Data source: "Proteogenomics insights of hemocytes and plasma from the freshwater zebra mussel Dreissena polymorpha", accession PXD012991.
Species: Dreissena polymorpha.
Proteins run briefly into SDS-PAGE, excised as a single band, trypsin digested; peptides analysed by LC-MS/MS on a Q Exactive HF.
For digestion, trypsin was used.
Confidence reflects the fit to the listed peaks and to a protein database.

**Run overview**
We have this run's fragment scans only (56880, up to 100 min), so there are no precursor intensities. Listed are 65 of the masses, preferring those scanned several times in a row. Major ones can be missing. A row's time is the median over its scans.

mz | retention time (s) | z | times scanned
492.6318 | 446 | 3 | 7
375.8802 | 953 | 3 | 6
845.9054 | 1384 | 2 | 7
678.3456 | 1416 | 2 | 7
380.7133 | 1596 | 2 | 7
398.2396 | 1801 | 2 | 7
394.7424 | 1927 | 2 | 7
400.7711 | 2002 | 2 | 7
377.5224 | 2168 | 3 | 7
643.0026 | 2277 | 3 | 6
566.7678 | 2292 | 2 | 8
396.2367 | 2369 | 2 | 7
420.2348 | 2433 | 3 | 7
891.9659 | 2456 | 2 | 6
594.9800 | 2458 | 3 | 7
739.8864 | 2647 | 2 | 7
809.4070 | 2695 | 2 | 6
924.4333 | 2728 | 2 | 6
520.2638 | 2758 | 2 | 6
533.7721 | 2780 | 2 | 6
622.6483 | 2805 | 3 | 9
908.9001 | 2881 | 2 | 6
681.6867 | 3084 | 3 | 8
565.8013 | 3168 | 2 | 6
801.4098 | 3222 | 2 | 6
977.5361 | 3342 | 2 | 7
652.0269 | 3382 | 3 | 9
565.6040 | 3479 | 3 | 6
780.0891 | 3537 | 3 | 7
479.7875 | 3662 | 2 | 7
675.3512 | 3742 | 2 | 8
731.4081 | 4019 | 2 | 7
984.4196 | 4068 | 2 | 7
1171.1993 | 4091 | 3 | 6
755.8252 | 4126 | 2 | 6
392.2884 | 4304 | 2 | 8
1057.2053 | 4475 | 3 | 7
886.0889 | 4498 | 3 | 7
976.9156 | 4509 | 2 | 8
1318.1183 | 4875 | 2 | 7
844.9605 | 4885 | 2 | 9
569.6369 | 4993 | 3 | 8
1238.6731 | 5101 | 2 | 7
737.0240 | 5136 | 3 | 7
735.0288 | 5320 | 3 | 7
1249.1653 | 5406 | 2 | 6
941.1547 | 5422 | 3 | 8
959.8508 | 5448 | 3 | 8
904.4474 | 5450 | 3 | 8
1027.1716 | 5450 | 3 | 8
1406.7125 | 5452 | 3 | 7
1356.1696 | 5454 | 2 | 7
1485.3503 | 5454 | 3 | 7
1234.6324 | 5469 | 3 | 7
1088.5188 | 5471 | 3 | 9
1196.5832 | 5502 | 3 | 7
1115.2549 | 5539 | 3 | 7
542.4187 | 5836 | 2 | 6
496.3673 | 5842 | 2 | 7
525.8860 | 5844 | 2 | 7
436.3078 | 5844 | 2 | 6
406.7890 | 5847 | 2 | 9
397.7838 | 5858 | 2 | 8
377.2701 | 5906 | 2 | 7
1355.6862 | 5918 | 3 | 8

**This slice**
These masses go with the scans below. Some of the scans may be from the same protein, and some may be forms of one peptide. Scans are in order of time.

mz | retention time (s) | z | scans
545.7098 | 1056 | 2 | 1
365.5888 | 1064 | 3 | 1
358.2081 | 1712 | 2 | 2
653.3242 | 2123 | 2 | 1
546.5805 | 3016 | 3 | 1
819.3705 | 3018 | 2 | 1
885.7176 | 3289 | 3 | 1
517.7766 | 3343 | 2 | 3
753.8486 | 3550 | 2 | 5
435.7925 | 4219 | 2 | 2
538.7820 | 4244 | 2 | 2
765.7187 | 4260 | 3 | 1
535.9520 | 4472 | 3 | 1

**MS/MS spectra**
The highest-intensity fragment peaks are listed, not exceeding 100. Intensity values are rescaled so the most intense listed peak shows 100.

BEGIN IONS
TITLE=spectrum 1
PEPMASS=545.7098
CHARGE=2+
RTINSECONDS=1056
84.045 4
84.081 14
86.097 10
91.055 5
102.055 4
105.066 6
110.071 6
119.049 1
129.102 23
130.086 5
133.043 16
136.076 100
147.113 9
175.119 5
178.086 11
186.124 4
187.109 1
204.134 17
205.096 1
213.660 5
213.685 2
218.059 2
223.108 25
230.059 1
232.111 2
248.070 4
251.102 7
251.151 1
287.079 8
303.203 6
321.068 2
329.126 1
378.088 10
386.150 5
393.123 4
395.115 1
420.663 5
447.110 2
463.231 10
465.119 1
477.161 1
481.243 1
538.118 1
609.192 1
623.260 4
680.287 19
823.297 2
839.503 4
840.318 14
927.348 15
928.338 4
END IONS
Ranking:
1. YSC(cam)GC(cam)C(cam)VGK (prob. 99%)
Source protein: DUF4773 domain-containing protein (DPMN_181113, A0A9D4DBQ6)
Fragment annotation: 84.081 [K-NH3 immonium], 129.102 [y1-H2O], 130.086 [y1-NH3], 133.043 [C(cam) immonium], 136.076 [Y immonium], 147.113 [y1], 186.124 [y2-H2O], 187.109 [y2-NH3], 204.134 [y2], 218.059 [internal C(cam)G], 223.108 [a2], 230.059 [internal SC(cam)-H2O], 248.070 [internal SC(cam)], 251.102 [b2], 303.203 [y3], 321.068 [internal C(cam)C(cam)], 378.088 [internal C(cam)GC(cam)], 393.123 [b3-H2O], 420.663 [y7^2], 463.231 [y4], 465.119 [internal SC(cam)GC(cam)], 477.161 [internal GC(cam)C(cam)V], 538.118 [internal C(cam)GC(cam)C(cam)], 623.260 [y5], 680.287 [y6], 823.297 [y7-NH3], 840.318 [y7], 927.348 [y8]

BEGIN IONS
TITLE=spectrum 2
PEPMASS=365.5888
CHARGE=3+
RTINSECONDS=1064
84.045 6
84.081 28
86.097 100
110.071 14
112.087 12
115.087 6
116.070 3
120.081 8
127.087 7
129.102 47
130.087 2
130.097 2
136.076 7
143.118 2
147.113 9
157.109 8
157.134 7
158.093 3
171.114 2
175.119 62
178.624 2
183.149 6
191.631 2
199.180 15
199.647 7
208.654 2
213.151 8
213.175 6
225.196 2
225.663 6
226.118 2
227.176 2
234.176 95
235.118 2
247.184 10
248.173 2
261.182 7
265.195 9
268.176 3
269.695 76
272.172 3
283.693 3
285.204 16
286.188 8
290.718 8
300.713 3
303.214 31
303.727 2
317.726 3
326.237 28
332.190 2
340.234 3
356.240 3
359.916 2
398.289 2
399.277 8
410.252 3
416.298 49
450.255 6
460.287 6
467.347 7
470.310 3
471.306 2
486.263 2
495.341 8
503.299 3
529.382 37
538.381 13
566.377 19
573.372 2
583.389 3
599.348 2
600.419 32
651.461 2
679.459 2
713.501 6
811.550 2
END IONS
Ranking:
1. RKPLALIKR (prob. 99%)
Source protein: 40S ribosomal protein S15 (DPMN_107047, A0A9D4QKN1)
Fragment annotation: 84.081 [K-NH3 immonium], 86.097 [L/I immonium], 112.087 [R-NH3 immonium], 157.109 [y1-H2O], 158.093 [y1-NH3], 175.119 [y1], 191.631 [b3^2], 199.180 [internal LI-CO], 208.654 [y3^2], 227.176 [internal LI], 248.173 [b4^2], 265.195 [y4^2], 268.176 [b2-NH3], 283.693 [b5^2], 285.204 [b2], 286.188 [y2-NH3], 300.713 [y5^2], 303.214 [y2], 340.234 [b6^2], 359.916 [precursor-NH3^3], 398.289 [y3-H2O], 416.298 [y3], 467.347 [a4], 495.341 [b4], 529.382 [y4], 538.381 [a5], 566.377 [b5], 583.389 [y5-NH3], 600.419 [y5], 679.459 [b6], 713.501 [y6]

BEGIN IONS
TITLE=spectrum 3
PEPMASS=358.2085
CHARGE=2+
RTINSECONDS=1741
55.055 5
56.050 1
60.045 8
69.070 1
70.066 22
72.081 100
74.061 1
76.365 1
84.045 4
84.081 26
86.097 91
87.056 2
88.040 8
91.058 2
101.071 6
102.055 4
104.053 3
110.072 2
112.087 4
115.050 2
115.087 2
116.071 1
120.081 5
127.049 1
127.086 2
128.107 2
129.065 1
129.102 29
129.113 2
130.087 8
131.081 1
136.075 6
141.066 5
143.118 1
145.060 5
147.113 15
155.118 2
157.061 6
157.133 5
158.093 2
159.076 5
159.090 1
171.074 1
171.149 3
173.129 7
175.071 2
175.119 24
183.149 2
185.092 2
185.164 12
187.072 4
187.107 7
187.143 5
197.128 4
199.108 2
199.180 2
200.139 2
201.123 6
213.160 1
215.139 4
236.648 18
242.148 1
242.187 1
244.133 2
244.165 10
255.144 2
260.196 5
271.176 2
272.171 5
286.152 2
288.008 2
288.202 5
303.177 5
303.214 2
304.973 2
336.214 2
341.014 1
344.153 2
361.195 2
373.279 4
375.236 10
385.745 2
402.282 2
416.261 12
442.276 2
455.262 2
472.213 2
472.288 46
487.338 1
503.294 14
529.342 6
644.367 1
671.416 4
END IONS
Ranking:
1. SGVPSIR (prob. 90%)
Source protein: pyridoxal 5'-phosphate synthase (DPMN_062771, A0A9D4CA14)
Fragment annotation: 60.045 [a1], 70.066 [P immonium], 72.081 [V immonium], 86.097 [L/I immonium], 112.087 [R-NH3 immonium], 127.049 [b2-H2O], 129.113 [R immonium], 145.060 [b2], 158.093 [y1-NH3], 173.129 [internal SI-CO], 175.119 [y1], 185.092 [internal PS], 197.128 [internal VP], 201.123 [internal SI], 236.648 [y4^2], 244.133 [b3], 271.176 [y2-NH3], 288.202 [y2], 375.236 [y3], 455.262 [y4-NH3], 472.288 [y4]

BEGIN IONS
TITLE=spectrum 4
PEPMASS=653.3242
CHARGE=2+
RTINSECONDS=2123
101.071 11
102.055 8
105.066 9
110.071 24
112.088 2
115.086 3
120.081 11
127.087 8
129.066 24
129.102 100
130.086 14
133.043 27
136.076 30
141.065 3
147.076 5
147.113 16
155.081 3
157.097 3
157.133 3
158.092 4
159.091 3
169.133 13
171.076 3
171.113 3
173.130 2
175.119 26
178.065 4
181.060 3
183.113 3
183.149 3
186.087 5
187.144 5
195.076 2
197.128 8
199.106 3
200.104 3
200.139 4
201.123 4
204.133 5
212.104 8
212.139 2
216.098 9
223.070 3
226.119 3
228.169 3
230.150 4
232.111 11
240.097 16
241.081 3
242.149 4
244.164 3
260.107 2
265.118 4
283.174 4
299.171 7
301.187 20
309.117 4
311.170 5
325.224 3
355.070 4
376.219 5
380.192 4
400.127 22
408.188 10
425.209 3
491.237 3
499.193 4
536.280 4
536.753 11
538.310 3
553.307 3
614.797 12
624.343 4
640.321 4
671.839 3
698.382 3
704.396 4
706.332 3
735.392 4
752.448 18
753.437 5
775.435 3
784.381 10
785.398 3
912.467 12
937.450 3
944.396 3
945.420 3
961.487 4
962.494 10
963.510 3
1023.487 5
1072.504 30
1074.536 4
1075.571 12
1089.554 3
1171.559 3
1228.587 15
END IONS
Ranking: unknown

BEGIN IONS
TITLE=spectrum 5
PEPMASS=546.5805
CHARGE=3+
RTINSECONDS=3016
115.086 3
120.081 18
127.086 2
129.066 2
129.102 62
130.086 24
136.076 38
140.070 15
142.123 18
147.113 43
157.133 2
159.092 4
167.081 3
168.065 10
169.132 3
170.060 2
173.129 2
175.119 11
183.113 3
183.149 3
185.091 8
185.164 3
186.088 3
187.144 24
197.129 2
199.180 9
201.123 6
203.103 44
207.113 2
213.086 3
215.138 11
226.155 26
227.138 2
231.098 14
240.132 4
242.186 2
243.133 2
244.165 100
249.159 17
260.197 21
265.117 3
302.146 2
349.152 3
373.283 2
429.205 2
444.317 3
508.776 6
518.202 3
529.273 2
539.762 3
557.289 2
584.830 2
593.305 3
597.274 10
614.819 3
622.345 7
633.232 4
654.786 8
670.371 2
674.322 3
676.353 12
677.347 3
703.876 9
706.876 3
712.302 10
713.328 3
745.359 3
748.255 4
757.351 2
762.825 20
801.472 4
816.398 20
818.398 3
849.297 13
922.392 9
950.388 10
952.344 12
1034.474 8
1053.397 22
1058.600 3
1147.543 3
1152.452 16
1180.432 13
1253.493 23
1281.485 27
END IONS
Ranking:
1. ITDDDRMDFGPMPK (prob. 99%)
Source protein: DUF4773 domain-containing protein (DPMN_181113, A0A9D4DBQ6)
Fragment annotation: 120.081 [F immonium], 129.102 [y1-H2O], 130.086 [y1-NH3], 147.113 [y1], 187.144 [a2], 197.129 [b2-H2O], 215.138 [b2], 226.155 [y2-H2O], 227.138 [y2-NH3], 244.165 [y2], 518.202 [internal DDRM], 529.273 [y5], 539.762 [y9^2], 597.274 [y10^2], 654.786 [y11^2], 676.353 [y6], 712.302 [y12^2], 762.825 [y13^2]

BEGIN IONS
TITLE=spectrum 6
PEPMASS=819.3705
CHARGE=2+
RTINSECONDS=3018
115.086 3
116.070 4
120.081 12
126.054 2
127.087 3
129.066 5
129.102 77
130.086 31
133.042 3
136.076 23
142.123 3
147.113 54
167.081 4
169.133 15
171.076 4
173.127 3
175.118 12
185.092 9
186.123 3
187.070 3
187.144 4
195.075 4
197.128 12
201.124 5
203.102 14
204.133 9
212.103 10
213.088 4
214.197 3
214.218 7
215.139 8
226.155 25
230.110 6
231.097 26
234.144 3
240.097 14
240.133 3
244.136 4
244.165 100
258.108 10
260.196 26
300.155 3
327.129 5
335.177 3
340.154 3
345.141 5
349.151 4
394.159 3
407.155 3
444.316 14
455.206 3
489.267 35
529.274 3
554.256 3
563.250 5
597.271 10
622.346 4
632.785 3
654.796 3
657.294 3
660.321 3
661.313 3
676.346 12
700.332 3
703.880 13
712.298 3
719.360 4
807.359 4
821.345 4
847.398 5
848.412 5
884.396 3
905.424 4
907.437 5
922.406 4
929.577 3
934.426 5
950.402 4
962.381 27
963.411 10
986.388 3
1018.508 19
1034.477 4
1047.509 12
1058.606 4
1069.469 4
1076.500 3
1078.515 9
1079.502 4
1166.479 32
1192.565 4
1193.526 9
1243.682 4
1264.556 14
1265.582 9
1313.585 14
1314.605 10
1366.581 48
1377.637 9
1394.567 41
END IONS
The same neutral mass as scan 5, at another charge and at about the same time. The peaks in common include that scan's b2, y1, y2, y5, y6, y10^2, y11^2 and y12^2.
Ranking:
1. ITDDDRMDFGPMPK (prob. 99%)
Source protein: DUF4773 domain-containing protein (DPMN_181113, A0A9D4DBQ6)
Fragment annotation: 120.081 [F immonium], 129.102 [y1-H2O], 130.086 [y1-NH3], 147.113 [y1], 187.144 [a2], 197.128 [b2-H2O], 215.139 [b2], 226.155 [y2-H2O], 244.165 [y2], 529.274 [y5], 597.271 [y10^2], 654.796 [y11^2], 676.346 [y6], 712.298 [y12^2], 922.406 [y8], 962.381 [b8], 1078.515 [y9], 1166.479 [b10], 1193.526 [y10], 1394.567 [b12]
Probably co-isolated: TEYGQEKEIDAIIK, 2+, precursor 818.93. Ions: 231.097 [b2], 260.196 [y2], 394.159 [b3], 444.316 [y4], 1058.606 [y9], 1243.682 [y11]

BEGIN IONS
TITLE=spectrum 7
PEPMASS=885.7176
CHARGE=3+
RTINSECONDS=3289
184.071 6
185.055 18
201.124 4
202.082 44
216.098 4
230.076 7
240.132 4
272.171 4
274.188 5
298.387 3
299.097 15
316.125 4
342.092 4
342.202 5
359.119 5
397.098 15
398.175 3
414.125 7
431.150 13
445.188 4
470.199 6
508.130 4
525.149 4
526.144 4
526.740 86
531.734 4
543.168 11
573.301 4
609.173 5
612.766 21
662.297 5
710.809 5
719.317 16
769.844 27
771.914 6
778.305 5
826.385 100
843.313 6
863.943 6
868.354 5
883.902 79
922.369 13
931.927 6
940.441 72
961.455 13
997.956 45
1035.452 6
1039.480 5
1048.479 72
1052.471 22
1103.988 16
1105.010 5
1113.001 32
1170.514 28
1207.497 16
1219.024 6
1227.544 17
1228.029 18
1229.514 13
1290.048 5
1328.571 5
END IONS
Ranking:
1. SNNDETDIDLTNVGDIGSGC(cam)SC(cam)RR (prob. 99%)
Source protein: DUF4773 domain-containing protein (DPMN_181113, A0A9D4DBQ6)
Fragment annotation: 184.071 [b2-H2O], 185.055 [b2-NH3], 202.082 [b2], 216.098 [internal TN], 230.076 [internal ND], 299.097 [b3-NH3], 316.125 [b3], 342.202 [internal IDL], 359.119 [internal NDE], 398.175 [y6^2], 414.125 [b4-NH3], 431.150 [b4], 470.199 [y8^2], 526.740 [y9^2], 543.168 [b5-NH3], 612.766 [y11^2], 662.297 [y12^2], 710.809 [y13-NH3^2], 719.317 [y13^2], 769.844 [y14^2], 778.305 [y6-NH3], 826.385 [y15^2], 883.902 [y16^2], 922.369 [y8-NH3], 931.927 [y17-NH3^2], 940.441 [y17^2], 997.956 [y18^2], 1035.452 [y9-NH3], 1039.480 [y19-H2O^2], 1048.479 [y19^2], 1052.471 [y9], 1103.988 [y20-H2O^2], 1113.001 [y20^2], 1170.514 [y21^2], 1207.497 [y11-NH3], 1219.024 [y22-NH3^2], 1227.544 [y22^2]

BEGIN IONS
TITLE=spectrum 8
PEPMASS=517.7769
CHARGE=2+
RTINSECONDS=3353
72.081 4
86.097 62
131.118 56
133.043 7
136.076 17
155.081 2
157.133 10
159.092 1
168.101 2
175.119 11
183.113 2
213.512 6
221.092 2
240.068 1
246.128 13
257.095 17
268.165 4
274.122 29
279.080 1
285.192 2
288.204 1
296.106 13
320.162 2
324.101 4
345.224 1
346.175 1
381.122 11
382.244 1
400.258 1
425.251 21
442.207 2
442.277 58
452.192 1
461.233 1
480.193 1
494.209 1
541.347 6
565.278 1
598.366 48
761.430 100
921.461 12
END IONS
Ranking:
1. LC(cam)YGVPGLR (prob. 99%)
Source protein: DUF4773 domain-containing protein (DPMN_181113, A0A9D4DBQ6)
Fragment annotation: 72.081 [V immonium], 86.097 [L/I immonium], 133.043 [C(cam) immonium], 136.076 [Y immonium], 155.081 [internal PG], 175.119 [y1], 221.092 [internal YG], 246.128 [a2], 268.165 [internal PGL], 274.122 [b2], 288.204 [y2], 296.106 [internal C(cam)Y-CO], 320.162 [internal YGV], 324.101 [internal C(cam)Y], 345.224 [y3], 381.122 [internal C(cam)YG], 425.251 [y4-NH3], 442.277 [y4], 461.233 [y8^2], 480.193 [internal C(cam)YGV], 494.209 [b4], 541.347 [y5], 598.366 [y6], 761.430 [y7], 921.461 [y8]

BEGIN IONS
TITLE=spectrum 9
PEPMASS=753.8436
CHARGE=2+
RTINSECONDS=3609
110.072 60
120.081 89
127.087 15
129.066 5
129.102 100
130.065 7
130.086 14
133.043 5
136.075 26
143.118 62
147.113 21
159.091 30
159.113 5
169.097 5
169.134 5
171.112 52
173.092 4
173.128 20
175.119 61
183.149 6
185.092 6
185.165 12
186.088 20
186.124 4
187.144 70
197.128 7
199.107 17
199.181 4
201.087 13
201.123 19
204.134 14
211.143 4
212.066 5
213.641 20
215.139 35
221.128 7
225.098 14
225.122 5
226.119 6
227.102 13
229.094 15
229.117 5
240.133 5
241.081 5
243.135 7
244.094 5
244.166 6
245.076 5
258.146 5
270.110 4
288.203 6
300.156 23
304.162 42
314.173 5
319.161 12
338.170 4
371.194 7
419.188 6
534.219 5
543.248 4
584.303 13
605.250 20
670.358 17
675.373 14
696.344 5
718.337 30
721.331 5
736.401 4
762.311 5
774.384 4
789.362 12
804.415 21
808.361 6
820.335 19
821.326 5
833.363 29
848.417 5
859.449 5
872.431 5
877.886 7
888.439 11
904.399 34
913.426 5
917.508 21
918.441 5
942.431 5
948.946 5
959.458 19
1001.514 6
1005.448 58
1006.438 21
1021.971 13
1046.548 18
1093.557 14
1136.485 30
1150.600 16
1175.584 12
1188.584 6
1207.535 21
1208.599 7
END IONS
Ranking:
1. GLEAMTADIADDER (prob. 99%)
Source protein: DUF4773 domain-containing protein (DPMN_181113, A0A9D4DBQ6)
Fragment annotation: 143.118 [a2], 171.112 [b2], 175.119 [y1], 300.156 [b3], 304.162 [y2], 314.173 [internal LEA], 371.194 [b4], 419.188 [y3], 534.219 [y4], 605.250 [y5], 718.337 [y6], 833.363 [y7], 904.399 [y8], 1005.448 [y9], 1136.485 [y10], 1207.535 [y11]

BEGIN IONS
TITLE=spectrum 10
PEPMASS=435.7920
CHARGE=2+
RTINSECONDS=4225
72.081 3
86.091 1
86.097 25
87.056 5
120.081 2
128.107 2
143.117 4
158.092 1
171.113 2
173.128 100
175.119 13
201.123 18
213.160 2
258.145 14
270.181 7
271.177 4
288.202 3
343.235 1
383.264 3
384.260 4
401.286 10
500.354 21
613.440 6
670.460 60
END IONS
Ranking:
1. SLGLVLLR (prob. 99%)
Source protein: Sm protein B (DPMN_170371, A0A9D4DXQ6)
Fragment annotation: 72.081 [V immonium], 86.097 [L/I immonium], 143.117 [internal LG-CO], 158.092 [y1-NH3], 171.113 [internal LG], 173.128 [a2], 175.119 [y1], 201.123 [b2], 213.160 [internal LV], 258.145 [b3], 270.181 [internal GLV], 271.177 [y2-NH3], 288.202 [y2], 383.264 [internal LGLV], 384.260 [y3-NH3], 401.286 [y3], 500.354 [y4], 613.440 [y5], 670.460 [y6]

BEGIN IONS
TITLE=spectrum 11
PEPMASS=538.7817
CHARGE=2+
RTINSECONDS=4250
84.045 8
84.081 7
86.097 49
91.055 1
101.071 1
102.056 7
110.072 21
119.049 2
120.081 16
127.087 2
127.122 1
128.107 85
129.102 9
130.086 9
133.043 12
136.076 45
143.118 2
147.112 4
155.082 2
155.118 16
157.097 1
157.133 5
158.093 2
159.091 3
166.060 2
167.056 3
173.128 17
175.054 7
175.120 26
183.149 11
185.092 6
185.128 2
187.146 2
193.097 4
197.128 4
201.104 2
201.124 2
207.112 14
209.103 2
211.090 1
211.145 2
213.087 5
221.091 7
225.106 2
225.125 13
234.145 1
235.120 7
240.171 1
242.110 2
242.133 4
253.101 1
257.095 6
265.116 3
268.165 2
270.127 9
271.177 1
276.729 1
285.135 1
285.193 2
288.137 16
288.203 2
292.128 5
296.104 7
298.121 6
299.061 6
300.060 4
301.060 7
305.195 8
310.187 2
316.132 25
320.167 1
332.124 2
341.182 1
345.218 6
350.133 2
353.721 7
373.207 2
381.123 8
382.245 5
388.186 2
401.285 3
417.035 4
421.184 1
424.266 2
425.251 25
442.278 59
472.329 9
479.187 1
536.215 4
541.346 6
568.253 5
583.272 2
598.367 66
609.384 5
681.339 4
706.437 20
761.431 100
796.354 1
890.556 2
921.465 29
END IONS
Relative to scan 8, the neutral mass is about 42.01 Da heavier. Shared peaks include scan 8's y1, y2, y4, y5, y6, y7 and y8. Moved by the same mass: scan 8's b2 to 316.132, b4 to 536.215.
Ranking:
1. (ac)-LC(cam)YGVPGLR (prob. 90%)
Source protein: DUF4773 domain-containing protein (DPMN_181113, A0A9D4DBQ6)
Fragment annotation: 86.097 [L/I immonium], 127.087 [internal PG-CO], 128.107 [a1], 129.102 [internal GV-CO], 133.043 [C(cam) immonium], 136.076 [Y immonium], 155.082 [internal PG], 157.097 [internal GV], 158.093 [y1-NH3], 175.120 [y1], 193.097 [internal YG-CO], 197.128 [internal VP], 221.091 [internal YG], 268.165 [internal PGL], 271.177 [y5^2], 288.137 [a2], 288.203 [y2], 298.121 [b2-H2O], 316.132 [b2], 381.123 [internal C(cam)YG], 424.266 [y4-H2O], 425.251 [y4-NH3], 442.278 [y4], 536.215 [b4], 541.346 [y5], 598.367 [y6], 761.431 [y7], 921.465 [y8]

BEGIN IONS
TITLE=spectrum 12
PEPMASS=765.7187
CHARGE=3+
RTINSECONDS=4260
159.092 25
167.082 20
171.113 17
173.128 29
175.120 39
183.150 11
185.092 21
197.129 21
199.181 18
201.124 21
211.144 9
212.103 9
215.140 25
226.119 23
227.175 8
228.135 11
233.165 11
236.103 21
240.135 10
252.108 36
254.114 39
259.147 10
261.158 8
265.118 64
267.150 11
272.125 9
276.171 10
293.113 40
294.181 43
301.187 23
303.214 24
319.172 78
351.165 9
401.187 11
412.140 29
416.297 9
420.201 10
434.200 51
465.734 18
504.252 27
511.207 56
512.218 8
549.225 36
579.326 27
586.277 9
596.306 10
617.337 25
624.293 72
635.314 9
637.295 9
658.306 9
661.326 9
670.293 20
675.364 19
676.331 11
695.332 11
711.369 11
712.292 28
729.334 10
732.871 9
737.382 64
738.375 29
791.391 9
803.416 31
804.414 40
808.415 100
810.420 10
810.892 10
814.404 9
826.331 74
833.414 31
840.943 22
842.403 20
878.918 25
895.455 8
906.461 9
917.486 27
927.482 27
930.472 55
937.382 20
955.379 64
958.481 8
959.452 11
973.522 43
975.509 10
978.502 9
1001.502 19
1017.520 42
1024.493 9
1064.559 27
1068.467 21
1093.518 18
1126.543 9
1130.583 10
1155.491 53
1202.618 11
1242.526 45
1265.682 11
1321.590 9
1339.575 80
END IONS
Ranking: unassigned

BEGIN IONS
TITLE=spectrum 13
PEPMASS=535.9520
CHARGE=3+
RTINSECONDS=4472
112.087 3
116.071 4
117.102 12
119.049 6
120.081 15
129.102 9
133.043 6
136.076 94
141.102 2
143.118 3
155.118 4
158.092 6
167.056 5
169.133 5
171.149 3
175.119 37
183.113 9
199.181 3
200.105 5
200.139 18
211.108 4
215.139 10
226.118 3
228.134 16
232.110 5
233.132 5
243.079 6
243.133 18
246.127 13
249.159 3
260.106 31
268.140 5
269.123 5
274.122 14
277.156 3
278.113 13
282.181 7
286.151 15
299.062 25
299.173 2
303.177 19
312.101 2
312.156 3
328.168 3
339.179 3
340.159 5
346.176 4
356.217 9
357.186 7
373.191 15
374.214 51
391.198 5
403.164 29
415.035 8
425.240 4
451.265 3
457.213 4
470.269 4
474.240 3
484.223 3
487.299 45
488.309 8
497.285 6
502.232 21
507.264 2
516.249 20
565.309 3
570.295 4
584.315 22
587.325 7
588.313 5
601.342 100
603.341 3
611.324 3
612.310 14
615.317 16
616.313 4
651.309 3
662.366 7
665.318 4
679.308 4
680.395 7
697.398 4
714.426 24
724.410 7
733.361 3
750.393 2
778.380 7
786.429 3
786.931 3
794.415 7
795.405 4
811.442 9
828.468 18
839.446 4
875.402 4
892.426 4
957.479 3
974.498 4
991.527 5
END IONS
Ranking:
1. VC(cam)LELYNINLAQR (prob. 99%)
Source protein: DUF4773 domain-containing protein (DPMN_181113, A0A9D4DBQ6)
Fragment annotation: 112.087 [R-NH3 immonium], 133.043 [C(cam) immonium], 136.076 [Y immonium], 158.092 [y1-NH3], 175.119 [y1], 200.105 [internal AQ], 200.139 [internal NI-CO], 215.139 [internal LE-CO], 228.134 [internal NI], 232.110 [a2], 243.133 [internal LE], 246.127 [internal C(cam)L-CO], 249.159 [internal LY-CO], 260.106 [b2], 274.122 [internal C(cam)L], 277.156 [internal LY], 278.113 [internal YN], 286.151 [y2-NH3], 299.173 [internal NLA], 303.177 [y2], 356.217 [internal LEL], 357.186 [y3-NH3], 373.191 [b3], 374.214 [y3], 391.198 [internal LYN], 403.164 [internal C(cam)LE], 470.269 [y4-NH3], 474.240 [a4], 484.223 [b4-H2O], 487.299 [y4], 502.232 [b4], 516.249 [internal C(cam)LEL], 584.315 [y5-NH3], 587.325 [a5], 601.342 [y5], 615.317 [b5], 697.398 [y6-NH3], 714.426 [y6], 778.380 [b6], 811.442 [y7-NH3], 828.468 [y7], 875.402 [b7-NH3], 892.426 [b7], 974.498 [y8-NH3], 991.527 [y8]

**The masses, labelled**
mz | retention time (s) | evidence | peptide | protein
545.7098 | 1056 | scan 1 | YSC(cam)GC(cam)C(cam)VGK | DUF4773 domain-containing protein (A0A9D4DBQ6)
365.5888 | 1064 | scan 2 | RKPLALIKR | 40S ribosomal protein S15 (A0A9D4QKN1)
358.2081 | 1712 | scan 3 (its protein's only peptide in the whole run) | SGVPSIR | pyridoxal 5'-phosphate synthase (A0A9D4CA14) (rests on one peptide)
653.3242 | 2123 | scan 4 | unlabelled | -
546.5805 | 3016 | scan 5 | ITDDDRMDFGPMPK | DUF4773 domain-containing protein (A0A9D4DBQ6)
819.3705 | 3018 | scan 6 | ITDDDRMDFGPMPK | DUF4773 domain-containing protein (A0A9D4DBQ6)
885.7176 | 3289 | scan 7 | SNNDETDIDLTNVGDIGSGC(cam)SC(cam)RR | DUF4773 domain-containing protein (A0A9D4DBQ6)
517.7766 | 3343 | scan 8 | LC(cam)YGVPGLR | DUF4773 domain-containing protein (A0A9D4DBQ6)
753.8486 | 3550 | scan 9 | GLEAMTADIADDER | DUF4773 domain-containing protein (A0A9D4DBQ6)
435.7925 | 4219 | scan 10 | SLGLVLLR | Sm protein B (A0A9D4DXQ6)
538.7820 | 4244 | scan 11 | (ac)-LC(cam)YGVPGLR | DUF4773 domain-containing protein (A0A9D4DBQ6)
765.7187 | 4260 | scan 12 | unlabelled | -
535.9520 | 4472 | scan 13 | VC(cam)LELYNINLAQR | DUF4773 domain-containing protein (A0A9D4DBQ6)

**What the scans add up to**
- Scans 1, 5, 6, 7, 8, 9, 11 and 13: 6 peptides of DUF4773 domain-containing protein (DPMN_181113, A0A9D4DBQ6). These scans cover residues 80-112, 166-174, 179-191 and 230-257 of its 311 residues.